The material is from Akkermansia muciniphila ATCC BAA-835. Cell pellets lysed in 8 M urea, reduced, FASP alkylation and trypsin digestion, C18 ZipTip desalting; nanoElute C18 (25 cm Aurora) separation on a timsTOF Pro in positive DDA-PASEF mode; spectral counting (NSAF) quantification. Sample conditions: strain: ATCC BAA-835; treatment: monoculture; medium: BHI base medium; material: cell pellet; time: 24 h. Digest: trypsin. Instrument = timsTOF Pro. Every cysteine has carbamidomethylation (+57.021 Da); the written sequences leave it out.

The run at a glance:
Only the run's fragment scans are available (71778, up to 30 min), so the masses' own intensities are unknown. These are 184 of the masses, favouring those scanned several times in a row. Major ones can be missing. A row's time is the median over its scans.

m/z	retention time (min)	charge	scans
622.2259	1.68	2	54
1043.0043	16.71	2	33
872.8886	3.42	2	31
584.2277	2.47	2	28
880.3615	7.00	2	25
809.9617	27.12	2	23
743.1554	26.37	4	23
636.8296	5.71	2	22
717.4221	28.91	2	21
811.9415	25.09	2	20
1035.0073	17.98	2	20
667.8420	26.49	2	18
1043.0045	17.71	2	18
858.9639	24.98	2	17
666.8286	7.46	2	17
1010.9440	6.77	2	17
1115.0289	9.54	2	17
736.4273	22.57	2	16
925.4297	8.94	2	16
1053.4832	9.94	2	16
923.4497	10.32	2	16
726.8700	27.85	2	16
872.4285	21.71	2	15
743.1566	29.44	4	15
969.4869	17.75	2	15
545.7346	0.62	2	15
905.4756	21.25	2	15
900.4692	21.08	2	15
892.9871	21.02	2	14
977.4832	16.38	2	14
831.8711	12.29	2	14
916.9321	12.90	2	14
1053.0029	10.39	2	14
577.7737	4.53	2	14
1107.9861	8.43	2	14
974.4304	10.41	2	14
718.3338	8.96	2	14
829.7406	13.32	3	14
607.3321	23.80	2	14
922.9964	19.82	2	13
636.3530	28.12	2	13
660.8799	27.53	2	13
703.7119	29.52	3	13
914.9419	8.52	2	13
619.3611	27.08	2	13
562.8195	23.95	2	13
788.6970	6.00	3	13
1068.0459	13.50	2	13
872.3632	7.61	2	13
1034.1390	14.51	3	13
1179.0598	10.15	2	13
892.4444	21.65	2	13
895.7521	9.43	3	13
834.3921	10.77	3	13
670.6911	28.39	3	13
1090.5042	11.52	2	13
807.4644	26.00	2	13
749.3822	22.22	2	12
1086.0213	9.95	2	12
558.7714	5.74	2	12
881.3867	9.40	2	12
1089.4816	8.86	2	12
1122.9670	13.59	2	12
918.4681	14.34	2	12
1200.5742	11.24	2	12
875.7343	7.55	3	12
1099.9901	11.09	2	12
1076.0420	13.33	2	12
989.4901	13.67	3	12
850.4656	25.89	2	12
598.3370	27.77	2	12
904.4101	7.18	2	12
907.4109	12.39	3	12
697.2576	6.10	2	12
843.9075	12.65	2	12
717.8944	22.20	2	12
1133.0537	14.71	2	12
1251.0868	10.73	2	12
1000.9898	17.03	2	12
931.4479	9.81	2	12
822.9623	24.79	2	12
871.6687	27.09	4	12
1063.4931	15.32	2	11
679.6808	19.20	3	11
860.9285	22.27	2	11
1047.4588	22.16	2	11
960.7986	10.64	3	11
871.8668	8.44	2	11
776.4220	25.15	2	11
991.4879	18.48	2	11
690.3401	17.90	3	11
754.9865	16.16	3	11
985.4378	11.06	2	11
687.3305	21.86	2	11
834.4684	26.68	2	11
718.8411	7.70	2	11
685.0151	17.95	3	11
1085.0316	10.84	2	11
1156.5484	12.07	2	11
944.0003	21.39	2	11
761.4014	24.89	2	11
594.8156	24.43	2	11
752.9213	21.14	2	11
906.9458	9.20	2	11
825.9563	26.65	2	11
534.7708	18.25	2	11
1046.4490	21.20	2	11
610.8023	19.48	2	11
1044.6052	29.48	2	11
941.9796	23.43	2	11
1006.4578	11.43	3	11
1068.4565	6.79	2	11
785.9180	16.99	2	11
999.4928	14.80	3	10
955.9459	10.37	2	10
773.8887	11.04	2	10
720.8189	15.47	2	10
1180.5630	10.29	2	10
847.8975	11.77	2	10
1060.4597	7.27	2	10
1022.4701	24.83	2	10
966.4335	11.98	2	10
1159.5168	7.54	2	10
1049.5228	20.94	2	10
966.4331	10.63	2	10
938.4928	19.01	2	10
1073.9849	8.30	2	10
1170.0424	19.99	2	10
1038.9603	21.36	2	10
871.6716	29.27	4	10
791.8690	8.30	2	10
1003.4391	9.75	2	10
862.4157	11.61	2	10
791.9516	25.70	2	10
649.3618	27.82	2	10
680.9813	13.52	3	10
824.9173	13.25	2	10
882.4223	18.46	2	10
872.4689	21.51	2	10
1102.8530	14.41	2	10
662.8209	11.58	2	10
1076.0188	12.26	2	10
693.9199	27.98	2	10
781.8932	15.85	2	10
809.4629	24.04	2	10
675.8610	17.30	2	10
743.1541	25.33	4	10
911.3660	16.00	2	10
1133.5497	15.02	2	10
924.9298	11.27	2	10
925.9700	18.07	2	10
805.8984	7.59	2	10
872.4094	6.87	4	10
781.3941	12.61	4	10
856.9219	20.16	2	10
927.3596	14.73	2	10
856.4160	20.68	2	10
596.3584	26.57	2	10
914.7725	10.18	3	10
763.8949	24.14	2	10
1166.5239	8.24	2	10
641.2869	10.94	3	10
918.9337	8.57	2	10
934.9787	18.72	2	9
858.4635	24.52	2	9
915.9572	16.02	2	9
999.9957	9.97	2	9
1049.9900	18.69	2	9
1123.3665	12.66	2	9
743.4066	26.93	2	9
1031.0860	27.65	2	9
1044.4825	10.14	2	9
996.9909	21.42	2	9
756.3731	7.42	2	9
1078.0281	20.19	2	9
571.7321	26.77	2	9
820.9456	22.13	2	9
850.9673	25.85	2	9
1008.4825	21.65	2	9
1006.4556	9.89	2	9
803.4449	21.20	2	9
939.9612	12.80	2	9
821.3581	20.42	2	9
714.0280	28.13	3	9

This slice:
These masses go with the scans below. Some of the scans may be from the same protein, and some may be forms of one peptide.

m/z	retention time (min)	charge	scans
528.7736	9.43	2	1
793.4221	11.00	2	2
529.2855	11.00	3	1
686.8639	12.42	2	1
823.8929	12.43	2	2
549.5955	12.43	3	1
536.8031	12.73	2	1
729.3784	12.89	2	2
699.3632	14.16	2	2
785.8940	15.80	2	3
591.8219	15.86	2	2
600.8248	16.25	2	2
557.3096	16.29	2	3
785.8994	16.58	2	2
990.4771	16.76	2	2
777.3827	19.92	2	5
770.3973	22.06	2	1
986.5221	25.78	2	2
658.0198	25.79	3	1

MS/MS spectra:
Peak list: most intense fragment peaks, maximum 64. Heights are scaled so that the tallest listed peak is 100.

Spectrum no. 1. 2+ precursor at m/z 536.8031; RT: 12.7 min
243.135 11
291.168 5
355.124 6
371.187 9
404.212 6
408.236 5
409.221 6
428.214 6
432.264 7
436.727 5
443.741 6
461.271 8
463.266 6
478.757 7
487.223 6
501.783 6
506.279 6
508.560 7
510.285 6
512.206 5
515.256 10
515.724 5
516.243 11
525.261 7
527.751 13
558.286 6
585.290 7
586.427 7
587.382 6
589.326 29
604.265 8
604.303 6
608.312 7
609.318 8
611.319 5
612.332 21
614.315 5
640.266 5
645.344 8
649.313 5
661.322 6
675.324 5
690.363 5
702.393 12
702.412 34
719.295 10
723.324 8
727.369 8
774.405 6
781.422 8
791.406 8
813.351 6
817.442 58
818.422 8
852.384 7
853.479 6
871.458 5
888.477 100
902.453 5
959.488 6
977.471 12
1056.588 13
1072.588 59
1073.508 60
Marked peaks:
461.271 y(4)
589.326 y(5)
702.412 y(6)
817.442 y(7)
409.221 y(7)^2+
888.477 y(8)
371.187 b(4)
612.332 b(6)
871.458 y(8)-NH3
1072.588 parent
428.214 int. ADLQ
Best hit: ALADLQSVQK (99%)
Protein: Uncharacterized protein (Amuc_0793, B2UQ92)

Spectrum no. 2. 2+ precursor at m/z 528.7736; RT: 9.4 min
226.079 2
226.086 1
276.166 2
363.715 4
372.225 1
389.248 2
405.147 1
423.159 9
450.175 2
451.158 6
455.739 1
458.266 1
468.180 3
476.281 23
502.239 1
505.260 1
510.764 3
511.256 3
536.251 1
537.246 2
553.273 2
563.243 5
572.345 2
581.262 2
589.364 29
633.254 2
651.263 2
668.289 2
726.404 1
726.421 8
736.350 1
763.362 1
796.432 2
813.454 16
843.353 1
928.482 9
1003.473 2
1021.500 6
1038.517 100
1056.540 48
Marked peaks:
276.166 y(2)
389.248 y(3)
476.281 y(4)
589.364 y(5)
726.421 y(6)
363.715 y(6)^2+
813.454 y(7)
928.482 y(8)
468.180 b(4)
581.262 b(5)
668.289 b(6)
372.225 y(3)-NH3
458.266 y(4)-H2O
572.345 y(5)-NH3
796.432 y(7)-NH3
455.739 y(8)-H2O^2+
226.079 b(2)-H2O
450.175 b(4)-H2O
451.158 b(4)-NH3
651.263 b(6)-NH3
763.362 b(7)-H2O
553.273 a(5)
1056.540 parent
Best hit: QDSHLSLTR (99%)
Protein: Uncharacterized protein (Amuc_0793, B2UQ92)

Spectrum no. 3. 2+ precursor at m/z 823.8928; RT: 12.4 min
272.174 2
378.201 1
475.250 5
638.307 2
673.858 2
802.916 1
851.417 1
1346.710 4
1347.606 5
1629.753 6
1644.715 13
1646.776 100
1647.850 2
Marked peaks:
378.201 y(4)
475.250 y(5)
638.307 y(6)
851.417 y(8)
1347.606 y(12)
272.174 a(2)
1646.776 parent
Best hit: WITEEHNVYPSSGK (90%)
Protein: NAD-dependent epimerase/dehydratase (Amuc_0069, B2ULC5)

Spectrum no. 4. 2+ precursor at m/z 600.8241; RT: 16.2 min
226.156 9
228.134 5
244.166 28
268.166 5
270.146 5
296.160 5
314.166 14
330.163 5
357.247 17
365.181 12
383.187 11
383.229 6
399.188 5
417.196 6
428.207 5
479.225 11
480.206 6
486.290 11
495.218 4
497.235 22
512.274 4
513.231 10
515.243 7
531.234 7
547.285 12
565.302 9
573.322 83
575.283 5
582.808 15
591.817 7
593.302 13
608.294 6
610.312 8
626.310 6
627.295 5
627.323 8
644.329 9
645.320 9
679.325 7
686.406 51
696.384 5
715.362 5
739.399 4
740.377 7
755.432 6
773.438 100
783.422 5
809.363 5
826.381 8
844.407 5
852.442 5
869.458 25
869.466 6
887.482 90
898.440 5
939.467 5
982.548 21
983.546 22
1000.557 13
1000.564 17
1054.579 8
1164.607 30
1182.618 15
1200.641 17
Marked peaks:
244.166 y(2)
357.247 y(3)
486.290 y(4)
573.322 y(5)
686.406 y(6)
773.438 y(7)
887.482 y(8)
1000.564 y(9)
314.166 b(3)
428.207 b(4)
515.243 b(5)
715.362 b(7)
844.407 b(8)
226.156 y(2)-H2O
755.432 y(7)-H2O
869.466 y(8)-H2O
982.548 y(9)-H2O
983.546 y(9)-NH3
1054.579 y(10)-NH3
296.160 b(3)-H2O
497.235 b(5)-H2O
610.312 b(6)-H2O
826.381 b(8)-H2O
939.467 b(9)-H2O
591.817 parent-H2O^2+
1200.641 parent
228.134 int. LN
330.163 int. LSE
417.196 int. SLSE
Best hit: EALNSLSELPK (99%)
Protein: Uncharacterized protein (Amuc_0793, B2UQ92)

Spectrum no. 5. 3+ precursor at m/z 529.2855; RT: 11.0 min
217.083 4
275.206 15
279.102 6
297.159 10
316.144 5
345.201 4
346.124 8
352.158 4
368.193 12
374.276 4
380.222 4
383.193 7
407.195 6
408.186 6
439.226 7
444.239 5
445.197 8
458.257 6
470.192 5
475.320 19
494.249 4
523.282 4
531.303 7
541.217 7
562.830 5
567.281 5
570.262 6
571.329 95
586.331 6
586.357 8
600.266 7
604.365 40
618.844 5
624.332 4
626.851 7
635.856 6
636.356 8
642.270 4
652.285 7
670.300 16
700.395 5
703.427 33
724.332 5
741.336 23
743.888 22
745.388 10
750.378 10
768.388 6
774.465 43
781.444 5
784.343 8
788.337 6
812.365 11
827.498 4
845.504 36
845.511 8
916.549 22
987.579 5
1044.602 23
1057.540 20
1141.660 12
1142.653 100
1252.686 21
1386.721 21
Marked peaks:
275.206 y(2)
374.276 y(3)
475.320 y(4)
604.365 y(5)
703.427 y(6)
774.465 y(7)
845.511 y(8)
916.549 y(9)
987.579 y(10)
1044.602 y(11)
1141.660 y(12)
571.329 y(12)^2+
635.856 y(13)^2+
743.888 y(15)^2+
316.144 b(3)
445.197 b(4)
670.300 b(7)
741.336 b(8)
812.365 b(9)
586.357 y(5)-H2O
827.498 y(8)-H2O
562.830 y(12)-NH3^2+
1252.686 y(13)-H2O
626.851 y(13)-H2O^2+
652.285 b(7)-H2O
523.282 parent-H2O^3+
217.083 int. TD
346.124 int. TDE
368.193 int. PGAAA
439.226 int. PGAAAA
458.257 int. ETVK
636.356 y(13)^2+ iso1
Best hit: VTDEPGAAAAVETVKK (99%)
Protein: Uncharacterized protein (Amuc_0793, B2UQ92)

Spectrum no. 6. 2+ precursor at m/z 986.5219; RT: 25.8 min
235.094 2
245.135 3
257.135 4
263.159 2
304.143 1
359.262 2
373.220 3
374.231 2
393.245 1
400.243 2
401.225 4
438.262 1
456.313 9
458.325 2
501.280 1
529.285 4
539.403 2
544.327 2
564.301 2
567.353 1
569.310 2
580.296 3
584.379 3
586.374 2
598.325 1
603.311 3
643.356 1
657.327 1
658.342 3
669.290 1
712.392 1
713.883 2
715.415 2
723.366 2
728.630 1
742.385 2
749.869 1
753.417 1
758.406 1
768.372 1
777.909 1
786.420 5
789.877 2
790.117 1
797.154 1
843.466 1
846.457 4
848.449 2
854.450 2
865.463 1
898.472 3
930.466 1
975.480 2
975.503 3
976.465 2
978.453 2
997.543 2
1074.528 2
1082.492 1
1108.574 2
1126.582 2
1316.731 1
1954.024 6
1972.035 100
Marked peaks:
359.262 y(3)
456.313 y(4)
584.379 y(5)
715.415 y(6)
846.457 y(7)
975.503 y(8)
786.420 y(13)^2+
245.135 b(2)
401.225 b(4)
529.285 b(5)
657.327 b(6)
898.472 b(8)
997.543 b(9)
1126.582 b(10)
567.353 y(5)-NH3
713.883 y(12)-NH3^2+
777.909 y(13)-NH3^2+
768.372 b(7)-NH3
1108.574 b(10)-H2O
1972.035 parent
Best hit: LMGVQQQLVEMMQPIVK (99%)
Protein: Uncharacterized protein (Amuc_0793, B2UQ92)

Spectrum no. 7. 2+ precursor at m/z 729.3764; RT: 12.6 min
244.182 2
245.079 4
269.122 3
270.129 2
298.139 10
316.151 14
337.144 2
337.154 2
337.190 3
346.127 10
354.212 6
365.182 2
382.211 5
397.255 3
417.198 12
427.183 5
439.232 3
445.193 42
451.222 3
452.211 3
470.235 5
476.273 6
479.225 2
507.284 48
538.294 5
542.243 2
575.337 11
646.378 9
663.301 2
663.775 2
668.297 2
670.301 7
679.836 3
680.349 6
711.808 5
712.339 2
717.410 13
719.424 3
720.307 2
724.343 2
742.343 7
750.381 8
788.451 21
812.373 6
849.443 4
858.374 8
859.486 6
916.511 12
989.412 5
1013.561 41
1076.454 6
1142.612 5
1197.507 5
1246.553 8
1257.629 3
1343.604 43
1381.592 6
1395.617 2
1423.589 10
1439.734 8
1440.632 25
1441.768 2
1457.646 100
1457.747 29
Relative to scan 5, the neutral mass is about 128.10 Da lighter. The peaks in common include scan 5's b(3), b(4), b(7) and b(9). Shifted by that mass: that scan's y(5) to 476.273 (y(4) here), y(6) to 575.337 (y(5) here), y(7) to 646.378 (y(6) here), y(8) to 717.410 (y(7) here), y(9) to 788.451 (y(8) here).
Marked peaks:
476.273 y(4)
575.337 y(5)
646.378 y(6)
717.410 y(7)
788.451 y(8)
859.486 y(9)
916.511 y(10)
1013.561 y(11)
507.284 y(11)^2+
1142.612 y(12)
1257.629 y(13)
679.836 y(14)^2+
316.151 b(3)
445.193 b(4)
542.243 b(5)
670.301 b(7)
812.373 b(9)
298.139 b(3)-H2O
427.183 b(4)-H2O
417.198 a(4)
1457.747 parent
346.127 int. TDE
439.232 int. PGAAAA
Best hit: VTDEPGAAAAVETVK (99%)
Protein: Uncharacterized protein (Amuc_0793, B2UQ92)
Likely co-fragmented peptide: NPGLSMDCADHLK, 2+, precursor 729.33. Ions: b(3) 269.122, y(3) 397.255, y(7) 858.374, y(8) 989.412, y(9) 1076.454, y(11) 1246.553, y(12) 1343.604

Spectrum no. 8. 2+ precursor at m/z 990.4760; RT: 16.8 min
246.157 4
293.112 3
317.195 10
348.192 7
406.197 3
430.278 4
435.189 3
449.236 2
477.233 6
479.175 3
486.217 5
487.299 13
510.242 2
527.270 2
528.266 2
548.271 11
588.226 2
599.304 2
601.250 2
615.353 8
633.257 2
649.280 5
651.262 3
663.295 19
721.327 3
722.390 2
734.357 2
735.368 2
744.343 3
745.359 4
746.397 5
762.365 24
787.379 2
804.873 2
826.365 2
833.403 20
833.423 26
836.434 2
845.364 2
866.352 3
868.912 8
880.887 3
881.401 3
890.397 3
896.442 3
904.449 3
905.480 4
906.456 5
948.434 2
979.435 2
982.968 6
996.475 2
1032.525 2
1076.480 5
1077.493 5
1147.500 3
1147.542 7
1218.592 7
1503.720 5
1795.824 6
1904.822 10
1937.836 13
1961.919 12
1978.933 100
Marked peaks:
246.157 y(2)
317.195 y(3)
430.278 y(4)
487.299 y(5)
615.353 y(6)
746.397 y(7)
833.423 y(8)
904.449 y(9)
1032.525 y(10)
1218.592 y(12)
1503.720 y(15)
1795.824 y(17)
348.192 b(3)
477.233 b(4)
548.271 b(5)
663.295 b(6)
762.365 b(7)
833.403 b(8)
948.434 b(9)
1076.480 b(10)
1147.542 b(11)
744.343 b(7)-H2O
449.236 a(4)
293.112 int. YE
406.197 int. IYE
479.175 int. YEAD
1077.493 b(10) iso1
Best hit: AIYEADVADQASMQGLAAR (99%)
Protein: NAD-dependent epimerase/dehydratase (Amuc_0069, B2ULC5)

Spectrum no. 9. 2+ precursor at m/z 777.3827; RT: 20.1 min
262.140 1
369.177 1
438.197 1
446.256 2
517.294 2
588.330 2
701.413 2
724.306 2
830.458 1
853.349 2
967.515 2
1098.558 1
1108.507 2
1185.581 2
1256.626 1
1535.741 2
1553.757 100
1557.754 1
Marked peaks:
262.140 y(2)
446.256 y(4)
517.294 y(5)
588.330 y(6)
701.413 y(7)
830.458 y(8)
967.515 y(9)
1098.558 y(10)
1185.581 y(11)
1256.626 y(12)
369.177 b(4)
724.306 b(7)
853.349 b(8)
1108.507 b(11)
438.197 b(5)-H2O
1553.757 parent
Best hit: [Gln->pyro-Glu]-QSVASMHEIAAALDK (99%)
Protein: Uncharacterized protein (Amuc_0793, B2UQ92)

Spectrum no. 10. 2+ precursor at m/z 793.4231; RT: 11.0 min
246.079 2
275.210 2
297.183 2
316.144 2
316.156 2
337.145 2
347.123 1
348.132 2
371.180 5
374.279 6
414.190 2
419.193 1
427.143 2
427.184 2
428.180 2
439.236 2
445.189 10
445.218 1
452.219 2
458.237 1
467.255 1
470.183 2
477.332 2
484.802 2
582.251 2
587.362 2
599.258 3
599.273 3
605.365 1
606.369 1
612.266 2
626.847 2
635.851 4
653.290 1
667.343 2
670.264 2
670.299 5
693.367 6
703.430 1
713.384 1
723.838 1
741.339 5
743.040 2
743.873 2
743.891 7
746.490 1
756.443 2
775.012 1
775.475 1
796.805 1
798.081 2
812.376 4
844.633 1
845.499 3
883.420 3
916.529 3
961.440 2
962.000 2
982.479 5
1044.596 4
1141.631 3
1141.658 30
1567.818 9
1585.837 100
Same neutral mass as scan 5, at another charge and at about the same time. Recurring here: scan 5's y(3), y(6), y(8), y(9), y(11), y(12), y(13)^2+ and y(15)^2+.
Marked peaks:
275.210 y(2)
374.279 y(3)
703.430 y(6)
845.499 y(8)
916.529 y(9)
1044.596 y(11)
1141.658 y(12)
635.851 y(13)^2+
693.367 y(14)^2+
743.891 y(15)^2+
316.156 b(3)
445.189 b(4)
599.273 b(6)
670.299 b(7)
741.339 b(8)
812.376 b(9)
883.420 b(10)
982.479 b(11)
626.847 y(13)-H2O^2+
427.184 b(4)-H2O
1585.837 parent
Best hit: VTDEPGAAAAVETVKK (99%)
Protein: Uncharacterized protein (Amuc_0793, B2UQ92)

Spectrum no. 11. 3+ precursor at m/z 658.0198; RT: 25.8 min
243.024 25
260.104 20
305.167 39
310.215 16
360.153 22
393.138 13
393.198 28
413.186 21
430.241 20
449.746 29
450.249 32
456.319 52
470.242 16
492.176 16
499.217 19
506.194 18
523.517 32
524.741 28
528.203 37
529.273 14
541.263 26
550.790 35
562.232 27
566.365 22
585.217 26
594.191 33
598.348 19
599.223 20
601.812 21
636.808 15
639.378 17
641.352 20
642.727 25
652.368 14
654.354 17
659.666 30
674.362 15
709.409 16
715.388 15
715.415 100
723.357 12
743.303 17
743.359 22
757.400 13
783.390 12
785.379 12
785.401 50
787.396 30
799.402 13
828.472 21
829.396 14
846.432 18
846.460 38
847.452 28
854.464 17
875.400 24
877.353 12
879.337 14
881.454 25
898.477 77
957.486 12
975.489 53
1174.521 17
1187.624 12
The same neutral mass as scan 6, at another charge and at about the same time. Recurring here: scan 6's b(5), b(8), y(4), y(6), y(7) and y(8).
Marked peaks:
456.319 y(4)
715.415 y(6)
846.460 y(7)
975.489 y(8)
529.273 b(5)
785.401 b(7)
898.477 b(8)
957.486 y(8)-H2O
881.454 b(8)-NH3
757.400 a(7)
470.242 int. MQPI
Best hit: LMGVQQQLVEMMQPIVK (90%)
Protein: Uncharacterized protein (Amuc_0793, B2UQ92)

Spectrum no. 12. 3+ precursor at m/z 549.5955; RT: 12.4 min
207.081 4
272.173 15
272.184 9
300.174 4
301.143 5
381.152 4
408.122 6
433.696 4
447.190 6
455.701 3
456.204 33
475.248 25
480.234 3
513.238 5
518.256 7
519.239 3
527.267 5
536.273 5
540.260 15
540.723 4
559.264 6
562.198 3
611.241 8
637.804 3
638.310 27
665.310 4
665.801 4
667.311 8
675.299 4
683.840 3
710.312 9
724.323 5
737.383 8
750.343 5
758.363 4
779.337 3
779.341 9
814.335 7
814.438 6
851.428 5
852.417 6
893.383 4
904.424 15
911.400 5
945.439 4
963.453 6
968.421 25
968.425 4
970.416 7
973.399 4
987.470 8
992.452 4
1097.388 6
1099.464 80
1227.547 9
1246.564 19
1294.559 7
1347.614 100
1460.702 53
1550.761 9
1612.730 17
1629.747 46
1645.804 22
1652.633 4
Same neutral mass as scan 3, in a different charge state and at about the same time. Recurring here: scan 3's y(5), y(6), y(8) and y(12).
Marked peaks:
475.248 y(5)
638.310 y(6)
737.383 y(7)
851.428 y(8)
559.264 y(10)^2+
1246.564 y(11)
1347.614 y(12)
1460.702 y(13)
300.174 b(2)
455.701 b(7)^2+
665.310 y(12)-H2O^2+
665.801 y(12)-NH3^2+
893.383 b(7)-NH3
447.190 b(7)-NH3^2+
992.452 b(8)-NH3
272.173 a(2)
381.152 int. EHN
Best hit: WITEEHNVYPSSGK (99%)
Protein: NAD-dependent epimerase/dehydratase (Amuc_0069, B2ULC5)
Likely co-fragmented peptide: MGPM[Oxidation]MEM[Oxidation]IK, 2+, precursor 550.23. Ions: y(4) 536.273, y(5) 667.311, y(7) 911.400, y(8) 968.421

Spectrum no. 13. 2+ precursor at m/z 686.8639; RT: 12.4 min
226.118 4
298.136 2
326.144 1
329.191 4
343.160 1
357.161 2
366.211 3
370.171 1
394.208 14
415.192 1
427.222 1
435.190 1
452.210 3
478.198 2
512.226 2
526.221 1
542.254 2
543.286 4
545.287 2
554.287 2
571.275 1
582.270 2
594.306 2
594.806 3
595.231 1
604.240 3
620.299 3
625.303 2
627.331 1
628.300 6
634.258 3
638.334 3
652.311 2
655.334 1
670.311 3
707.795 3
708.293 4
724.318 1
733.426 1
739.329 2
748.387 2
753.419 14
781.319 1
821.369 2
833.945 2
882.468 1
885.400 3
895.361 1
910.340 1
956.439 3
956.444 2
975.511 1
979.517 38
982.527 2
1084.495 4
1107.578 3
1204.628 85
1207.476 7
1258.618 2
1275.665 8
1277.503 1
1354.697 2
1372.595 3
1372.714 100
Marked peaks:
543.286 y(5)
753.419 y(7)
882.468 y(8)
979.517 y(9)
1107.578 y(10)
554.287 y(10)^2+
1204.628 y(11)
1275.665 y(12)
638.334 y(12)^2+
394.208 b(4)
620.299 b(6)
545.287 y(10)-H2O^2+
594.306 y(11)-NH3^2+
1258.618 y(12)-NH3
366.211 a(4)
1372.714 parent
226.118 int. PQ
298.136 int. PAE
452.210 int. PQPE
594.806 y(11)-NH3^2+ iso1
Best hit: PAPQPEPLPAEAR (99%)
Protein: NAD-dependent epimerase/dehydratase (Amuc_0069, B2ULC5)

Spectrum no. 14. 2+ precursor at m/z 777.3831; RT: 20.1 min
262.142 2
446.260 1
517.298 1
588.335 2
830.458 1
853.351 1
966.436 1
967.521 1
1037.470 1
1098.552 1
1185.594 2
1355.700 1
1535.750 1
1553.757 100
Same precursor as scan 9 and at about the same time. Recurring here: that scan's y(2), y(4), y(5), y(6), y(8), y(9), y(10) and y(11).
Marked peaks:
262.142 y(2)
446.260 y(4)
517.298 y(5)
588.335 y(6)
830.458 y(8)
967.521 y(9)
1098.552 y(10)
1185.594 y(11)
1355.700 y(13)
853.351 b(8)
966.436 b(9)
1037.470 b(10)
1553.757 parent
Best hit: [Gln->pyro-Glu]-QSVASMHEIAAALDK (90%)
Protein: Uncharacterized protein (Amuc_0793, B2UQ92)

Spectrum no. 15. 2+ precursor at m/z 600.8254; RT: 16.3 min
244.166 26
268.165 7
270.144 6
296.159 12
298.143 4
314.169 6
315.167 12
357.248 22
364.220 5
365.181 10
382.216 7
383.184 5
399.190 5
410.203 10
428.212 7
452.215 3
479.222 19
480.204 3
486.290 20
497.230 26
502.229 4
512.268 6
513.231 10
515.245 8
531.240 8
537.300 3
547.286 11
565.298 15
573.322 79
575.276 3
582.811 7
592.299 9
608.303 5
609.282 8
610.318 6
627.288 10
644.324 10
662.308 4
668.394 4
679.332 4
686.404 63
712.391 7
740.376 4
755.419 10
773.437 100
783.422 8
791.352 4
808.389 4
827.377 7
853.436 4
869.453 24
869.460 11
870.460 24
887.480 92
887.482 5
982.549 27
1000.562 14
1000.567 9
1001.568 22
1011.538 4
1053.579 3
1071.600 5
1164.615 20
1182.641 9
Same precursor as scan 4 and at about the same time. Recurring here: that scan's y(2), y(3), y(4), y(5), y(6), y(7), y(8) and y(9).
Marked peaks:
244.166 y(2)
357.248 y(3)
486.290 y(4)
573.322 y(5)
686.404 y(6)
773.437 y(7)
887.482 y(8)
1000.567 y(9)
1071.600 y(10)
314.169 b(3)
428.212 b(4)
515.245 b(5)
668.394 y(6)-H2O
755.419 y(7)-H2O
869.460 y(8)-H2O
870.460 y(8)-NH3
982.549 y(9)-H2O
1053.579 y(10)-H2O
296.159 b(3)-H2O
410.203 b(4)-H2O
497.230 b(5)-H2O
610.318 b(6)-H2O
827.377 b(8)-NH3
315.167 int. LNS
Best hit: EALNSLSELPK (99%)
Protein: Uncharacterized protein (Amuc_0793, B2UQ92)

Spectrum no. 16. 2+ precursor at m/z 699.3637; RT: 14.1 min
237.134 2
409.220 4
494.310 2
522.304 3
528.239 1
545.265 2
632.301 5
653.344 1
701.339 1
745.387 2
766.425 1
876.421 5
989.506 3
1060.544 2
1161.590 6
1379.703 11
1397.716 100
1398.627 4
Marked peaks:
545.265 y(5)
632.301 y(6)
745.387 y(7)
876.421 y(8)
989.506 y(9)
1060.544 y(10)
1161.590 y(11)
237.134 b(2)
409.220 b(4)
522.304 b(5)
653.344 b(6)
766.425 b(7)
528.239 y(5)-NH3
494.310 a(5)
1397.716 parent
Best hit: HVTAIMLSPDASR (99%)
Protein: Uncharacterized protein (Amuc_0793, B2UQ92)

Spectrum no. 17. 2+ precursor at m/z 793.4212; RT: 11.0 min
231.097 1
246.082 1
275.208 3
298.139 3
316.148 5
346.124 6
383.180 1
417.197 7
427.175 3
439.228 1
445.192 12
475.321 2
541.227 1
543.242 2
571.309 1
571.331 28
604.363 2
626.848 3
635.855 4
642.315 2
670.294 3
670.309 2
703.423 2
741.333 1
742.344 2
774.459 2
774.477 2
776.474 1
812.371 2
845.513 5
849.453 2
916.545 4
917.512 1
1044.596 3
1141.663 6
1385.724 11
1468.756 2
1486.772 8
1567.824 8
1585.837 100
The same precursor as scan 10 and at about the same time. Shared peaks include scan 10's b(9), y(2), y(6), y(8), y(9), y(11), y(12) and y(13)^2+.
Marked peaks:
275.208 y(2)
475.321 y(4)
604.363 y(5)
703.423 y(6)
774.477 y(7)
845.513 y(8)
916.545 y(9)
1044.596 y(11)
1141.663 y(12)
571.331 y(12)^2+
635.855 y(13)^2+
1385.724 y(14)
1486.772 y(15)
316.148 b(3)
445.192 b(4)
670.309 b(7)
741.333 b(8)
812.371 b(9)
626.848 y(13)-H2O^2+
1468.756 y(15)-H2O
298.139 b(3)-H2O
427.175 b(4)-H2O
417.197 a(4)
1585.837 parent
231.097 int. ET
346.124 int. TDE
439.228 int. PGAAAA
Best hit: VTDEPGAAAAVETVKK (99%)
Protein: Uncharacterized protein (Amuc_0793, B2UQ92)

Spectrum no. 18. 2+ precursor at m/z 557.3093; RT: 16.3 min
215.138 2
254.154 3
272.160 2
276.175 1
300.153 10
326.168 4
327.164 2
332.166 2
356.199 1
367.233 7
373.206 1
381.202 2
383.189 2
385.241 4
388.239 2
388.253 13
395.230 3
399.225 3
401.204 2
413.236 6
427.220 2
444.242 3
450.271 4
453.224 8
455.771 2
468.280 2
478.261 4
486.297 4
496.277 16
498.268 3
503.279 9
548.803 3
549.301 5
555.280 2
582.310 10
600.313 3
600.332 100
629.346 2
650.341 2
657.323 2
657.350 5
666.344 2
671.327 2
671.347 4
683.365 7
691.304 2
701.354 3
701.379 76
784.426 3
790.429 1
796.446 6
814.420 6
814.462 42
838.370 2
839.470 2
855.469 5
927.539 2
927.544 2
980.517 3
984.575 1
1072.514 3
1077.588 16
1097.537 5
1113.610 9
Marked peaks:
388.253 y(3)
503.279 y(4)
600.332 y(5)
701.379 y(6)
814.462 y(7)
927.544 y(8)
984.575 y(9)
300.153 b(3)
413.236 b(4)
683.365 y(6)-H2O
796.446 y(7)-H2O
399.225 y(7)-NH3^2+
395.230 b(4)-H2O
496.277 b(5)-H2O
272.160 a(3)
385.241 a(4)
1113.610 parent
215.138 int. LT
326.168 int. PDL
Best hit: EGLLTPDLQK (99%)
Protein: Uncharacterized protein (Amuc_0793, B2UQ92)

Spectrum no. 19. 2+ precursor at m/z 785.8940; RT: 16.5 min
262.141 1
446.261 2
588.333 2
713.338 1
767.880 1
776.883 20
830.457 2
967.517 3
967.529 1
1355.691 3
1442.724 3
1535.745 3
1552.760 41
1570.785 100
Against scan 14, the neutral mass is about 17.02 Da heavier. The peaks in common include that scan's y(2), y(4), y(6), y(8), y(9) and y(13).
Marked peaks:
262.141 y(2)
446.261 y(4)
588.333 y(6)
830.457 y(8)
967.517 y(9)
1355.691 y(13)
1442.724 y(14)
776.883 parent-H2O^2+
1570.785 parent
Best hit: QSVASMHEIAAALDK (99%)
Protein: Uncharacterized protein (Amuc_0793, B2UQ92)

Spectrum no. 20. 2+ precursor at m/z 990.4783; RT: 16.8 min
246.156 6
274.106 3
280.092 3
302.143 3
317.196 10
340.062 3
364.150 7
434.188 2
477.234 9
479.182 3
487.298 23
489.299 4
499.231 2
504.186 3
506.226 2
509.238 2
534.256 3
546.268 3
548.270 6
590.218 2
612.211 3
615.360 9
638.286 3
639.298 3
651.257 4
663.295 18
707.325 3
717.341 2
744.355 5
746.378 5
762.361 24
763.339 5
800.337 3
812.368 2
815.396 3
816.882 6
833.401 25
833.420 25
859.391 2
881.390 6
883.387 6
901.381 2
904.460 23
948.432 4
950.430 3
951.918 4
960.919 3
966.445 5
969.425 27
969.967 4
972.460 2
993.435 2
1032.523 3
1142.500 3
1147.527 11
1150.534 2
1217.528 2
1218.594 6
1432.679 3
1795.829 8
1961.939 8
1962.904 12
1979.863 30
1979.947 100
The same precursor as scan 8 and at about the same time. Recurring here: scan 8's y(3), y(5), y(6), y(8), y(9), y(10), y(12) and y(17).
Marked peaks:
246.156 y(2)
317.196 y(3)
487.298 y(5)
615.360 y(6)
833.420 y(8)
904.460 y(9)
1032.523 y(10)
1218.594 y(12)
1432.679 y(14)
816.882 y(16)^2+
1795.829 y(17)
477.234 b(4)
548.270 b(5)
663.295 b(6)
762.361 b(7)
833.401 b(8)
948.432 b(9)
1147.527 b(11)
744.355 b(7)-H2O
815.396 b(8)-H2O
1217.528 b(12)-NH3
1979.947 parent
364.150 int. YEA
Best hit: AIYEADVADQASMQGLAAR (99%)
Protein: NAD-dependent epimerase/dehydratase (Amuc_0069, B2ULC5)

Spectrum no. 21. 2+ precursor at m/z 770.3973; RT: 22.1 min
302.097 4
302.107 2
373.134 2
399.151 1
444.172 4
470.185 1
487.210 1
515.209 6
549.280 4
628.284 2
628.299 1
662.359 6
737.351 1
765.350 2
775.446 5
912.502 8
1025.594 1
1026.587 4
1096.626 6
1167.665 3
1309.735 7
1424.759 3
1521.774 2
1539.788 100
Marked peaks:
549.280 y(4)
662.359 y(5)
775.446 y(6)
912.502 y(7)
1025.594 y(8)
1096.626 y(9)
1167.665 y(10)
1309.735 y(12)
1424.759 y(13)
302.097 b(3)
373.134 b(4)
444.172 b(5)
515.209 b(6)
628.299 b(7)
765.350 b(8)
487.210 a(6)
737.351 a(8)
1539.788 parent
Best hit: DDAAAALHLLCTLR (99%)
Protein: NAD-dependent epimerase/dehydratase (Amuc_0069, B2ULC5)

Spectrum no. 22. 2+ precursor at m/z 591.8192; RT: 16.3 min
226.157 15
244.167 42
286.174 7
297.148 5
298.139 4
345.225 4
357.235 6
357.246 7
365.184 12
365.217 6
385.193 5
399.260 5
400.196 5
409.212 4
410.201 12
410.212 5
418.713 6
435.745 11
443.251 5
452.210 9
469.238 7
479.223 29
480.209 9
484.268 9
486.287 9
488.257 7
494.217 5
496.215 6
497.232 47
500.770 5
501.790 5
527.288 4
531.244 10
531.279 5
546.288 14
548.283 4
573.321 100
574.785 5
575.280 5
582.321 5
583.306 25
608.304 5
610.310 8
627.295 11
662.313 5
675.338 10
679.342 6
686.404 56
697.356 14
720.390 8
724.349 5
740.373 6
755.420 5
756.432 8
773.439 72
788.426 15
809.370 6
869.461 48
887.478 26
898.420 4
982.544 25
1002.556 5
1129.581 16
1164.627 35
Relative to scan 4, the neutral mass is about 18.01 Da lighter. The peaks in common include scan 4's y(2), y(3), y(4), y(5), y(6), y(7) and y(8). Moved by the same mass: scan 4's b(4) to 410.201, b(5) to 497.232, b(7) to 697.356.
Marked peaks:
244.167 y(2)
357.246 y(3)
486.287 y(4)
573.321 y(5)
686.404 y(6)
773.439 y(7)
887.478 y(8)
410.201 b(4)
497.232 b(5)
610.310 b(6)
697.356 b(7)
755.420 y(7)-H2O
869.461 y(8)-H2O
982.544 y(9)-H2O
527.288 y(10)-H2O^2+
479.223 b(5)-H2O
480.209 b(5)-NH3
679.342 b(7)-H2O
809.370 b(8)-NH3
469.238 a(5)
582.321 a(6)
583.306 parent-NH3^2+
443.251 int. LSEL
Best hit: [Glu->pyro-Glu]-EALNSLSELPK (75%)
Protein: Uncharacterized protein (Amuc_0793, B2UQ92), if the peptide is right

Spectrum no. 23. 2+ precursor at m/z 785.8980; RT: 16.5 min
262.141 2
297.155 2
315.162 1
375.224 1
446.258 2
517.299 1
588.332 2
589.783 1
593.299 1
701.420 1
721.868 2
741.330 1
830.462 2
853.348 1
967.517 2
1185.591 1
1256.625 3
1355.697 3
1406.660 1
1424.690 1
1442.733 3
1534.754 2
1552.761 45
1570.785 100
Same precursor as scan 19 and at about the same time. Shared peaks include that scan's y(2), y(4), y(6), y(8), y(9), y(13) and y(14).
Marked peaks:
262.141 y(2)
375.224 y(3)
446.258 y(4)
517.299 y(5)
588.332 y(6)
701.420 y(7)
830.462 y(8)
967.517 y(9)
1185.591 y(11)
593.299 y(11)^2+
1256.625 y(12)
1355.697 y(13)
1442.733 y(14)
721.868 y(14)^2+
315.162 b(3)
741.330 b(7)
1424.690 b(14)
297.155 b(3)-H2O
853.348 b(8)-NH3
589.783 b(12)-H2O^2+
1406.660 b(14)-H2O
1570.785 parent
Best hit: QSVASMHEIAAALDK (99%)
Protein: Uncharacterized protein (Amuc_0793, B2UQ92)

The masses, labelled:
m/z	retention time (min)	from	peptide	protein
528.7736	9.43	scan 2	QDSHLSLTR	Uncharacterized protein (B2UQ92)
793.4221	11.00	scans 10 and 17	VTDEPGAAAAVETVKK	Uncharacterized protein (B2UQ92)
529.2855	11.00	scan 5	VTDEPGAAAAVETVKK	Uncharacterized protein (B2UQ92)
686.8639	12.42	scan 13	PAPQPEPLPAEAR	NAD-dependent epimerase/dehydratase (B2ULC5)
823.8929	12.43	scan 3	WITEEHNVYPSSGK	NAD-dependent epimerase/dehydratase (B2ULC5)
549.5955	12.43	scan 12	WITEEHNVYPSSGK	NAD-dependent epimerase/dehydratase (B2ULC5)
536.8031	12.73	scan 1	ALADLQSVQK	Uncharacterized protein (B2UQ92)
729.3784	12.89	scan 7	VTDEPGAAAAVETVK	Uncharacterized protein (B2UQ92)
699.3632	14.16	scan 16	HVTAIMLSPDASR	Uncharacterized protein (B2UQ92)
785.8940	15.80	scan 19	QSVASMHEIAAALDK	Uncharacterized protein (B2UQ92)
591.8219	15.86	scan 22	[Glu->pyro-Glu]-EALNSLSELPK (uncertain)	Uncharacterized protein (B2UQ92), if the peptide is right
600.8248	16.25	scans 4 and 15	EALNSLSELPK	Uncharacterized protein (B2UQ92)
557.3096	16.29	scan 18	EGLLTPDLQK	Uncharacterized protein (B2UQ92)
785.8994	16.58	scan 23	QSVASMHEIAAALDK	Uncharacterized protein (B2UQ92)
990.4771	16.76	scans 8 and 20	AIYEADVADQASMQGLAAR	NAD-dependent epimerase/dehydratase (B2ULC5)
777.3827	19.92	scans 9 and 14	[Gln->pyro-Glu]-QSVASMHEIAAALDK	Uncharacterized protein (B2UQ92)
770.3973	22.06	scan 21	DDAAAALHLLCTLR	NAD-dependent epimerase/dehydratase (B2ULC5)
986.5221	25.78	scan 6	LMGVQQQLVEMMQPIVK	Uncharacterized protein (B2UQ92)
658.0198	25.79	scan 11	LMGVQQQLVEMMQPIVK	Uncharacterized protein (B2UQ92)

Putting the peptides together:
- Scans 1, 2, 4, 5, 6, 7, 9, 10, 11, 14, 15, 16, 17, 18, 19 and 23: 9 peptides of Uncharacterized protein (Amuc_0793, B2UQ92). These scans cover residues 23-62, 112-131, 218-247 and 251-261 of its 272 residues. Scan 22 may belong here too.
- Scans 3, 8, 12, 13, 20 and 21: 4 peptides of NAD-dependent epimerase/dehydratase (Amuc_0069, B2ULC5). These scans cover residues 45-63, 120-133, 190-203 and 234-246 of its 284 residues.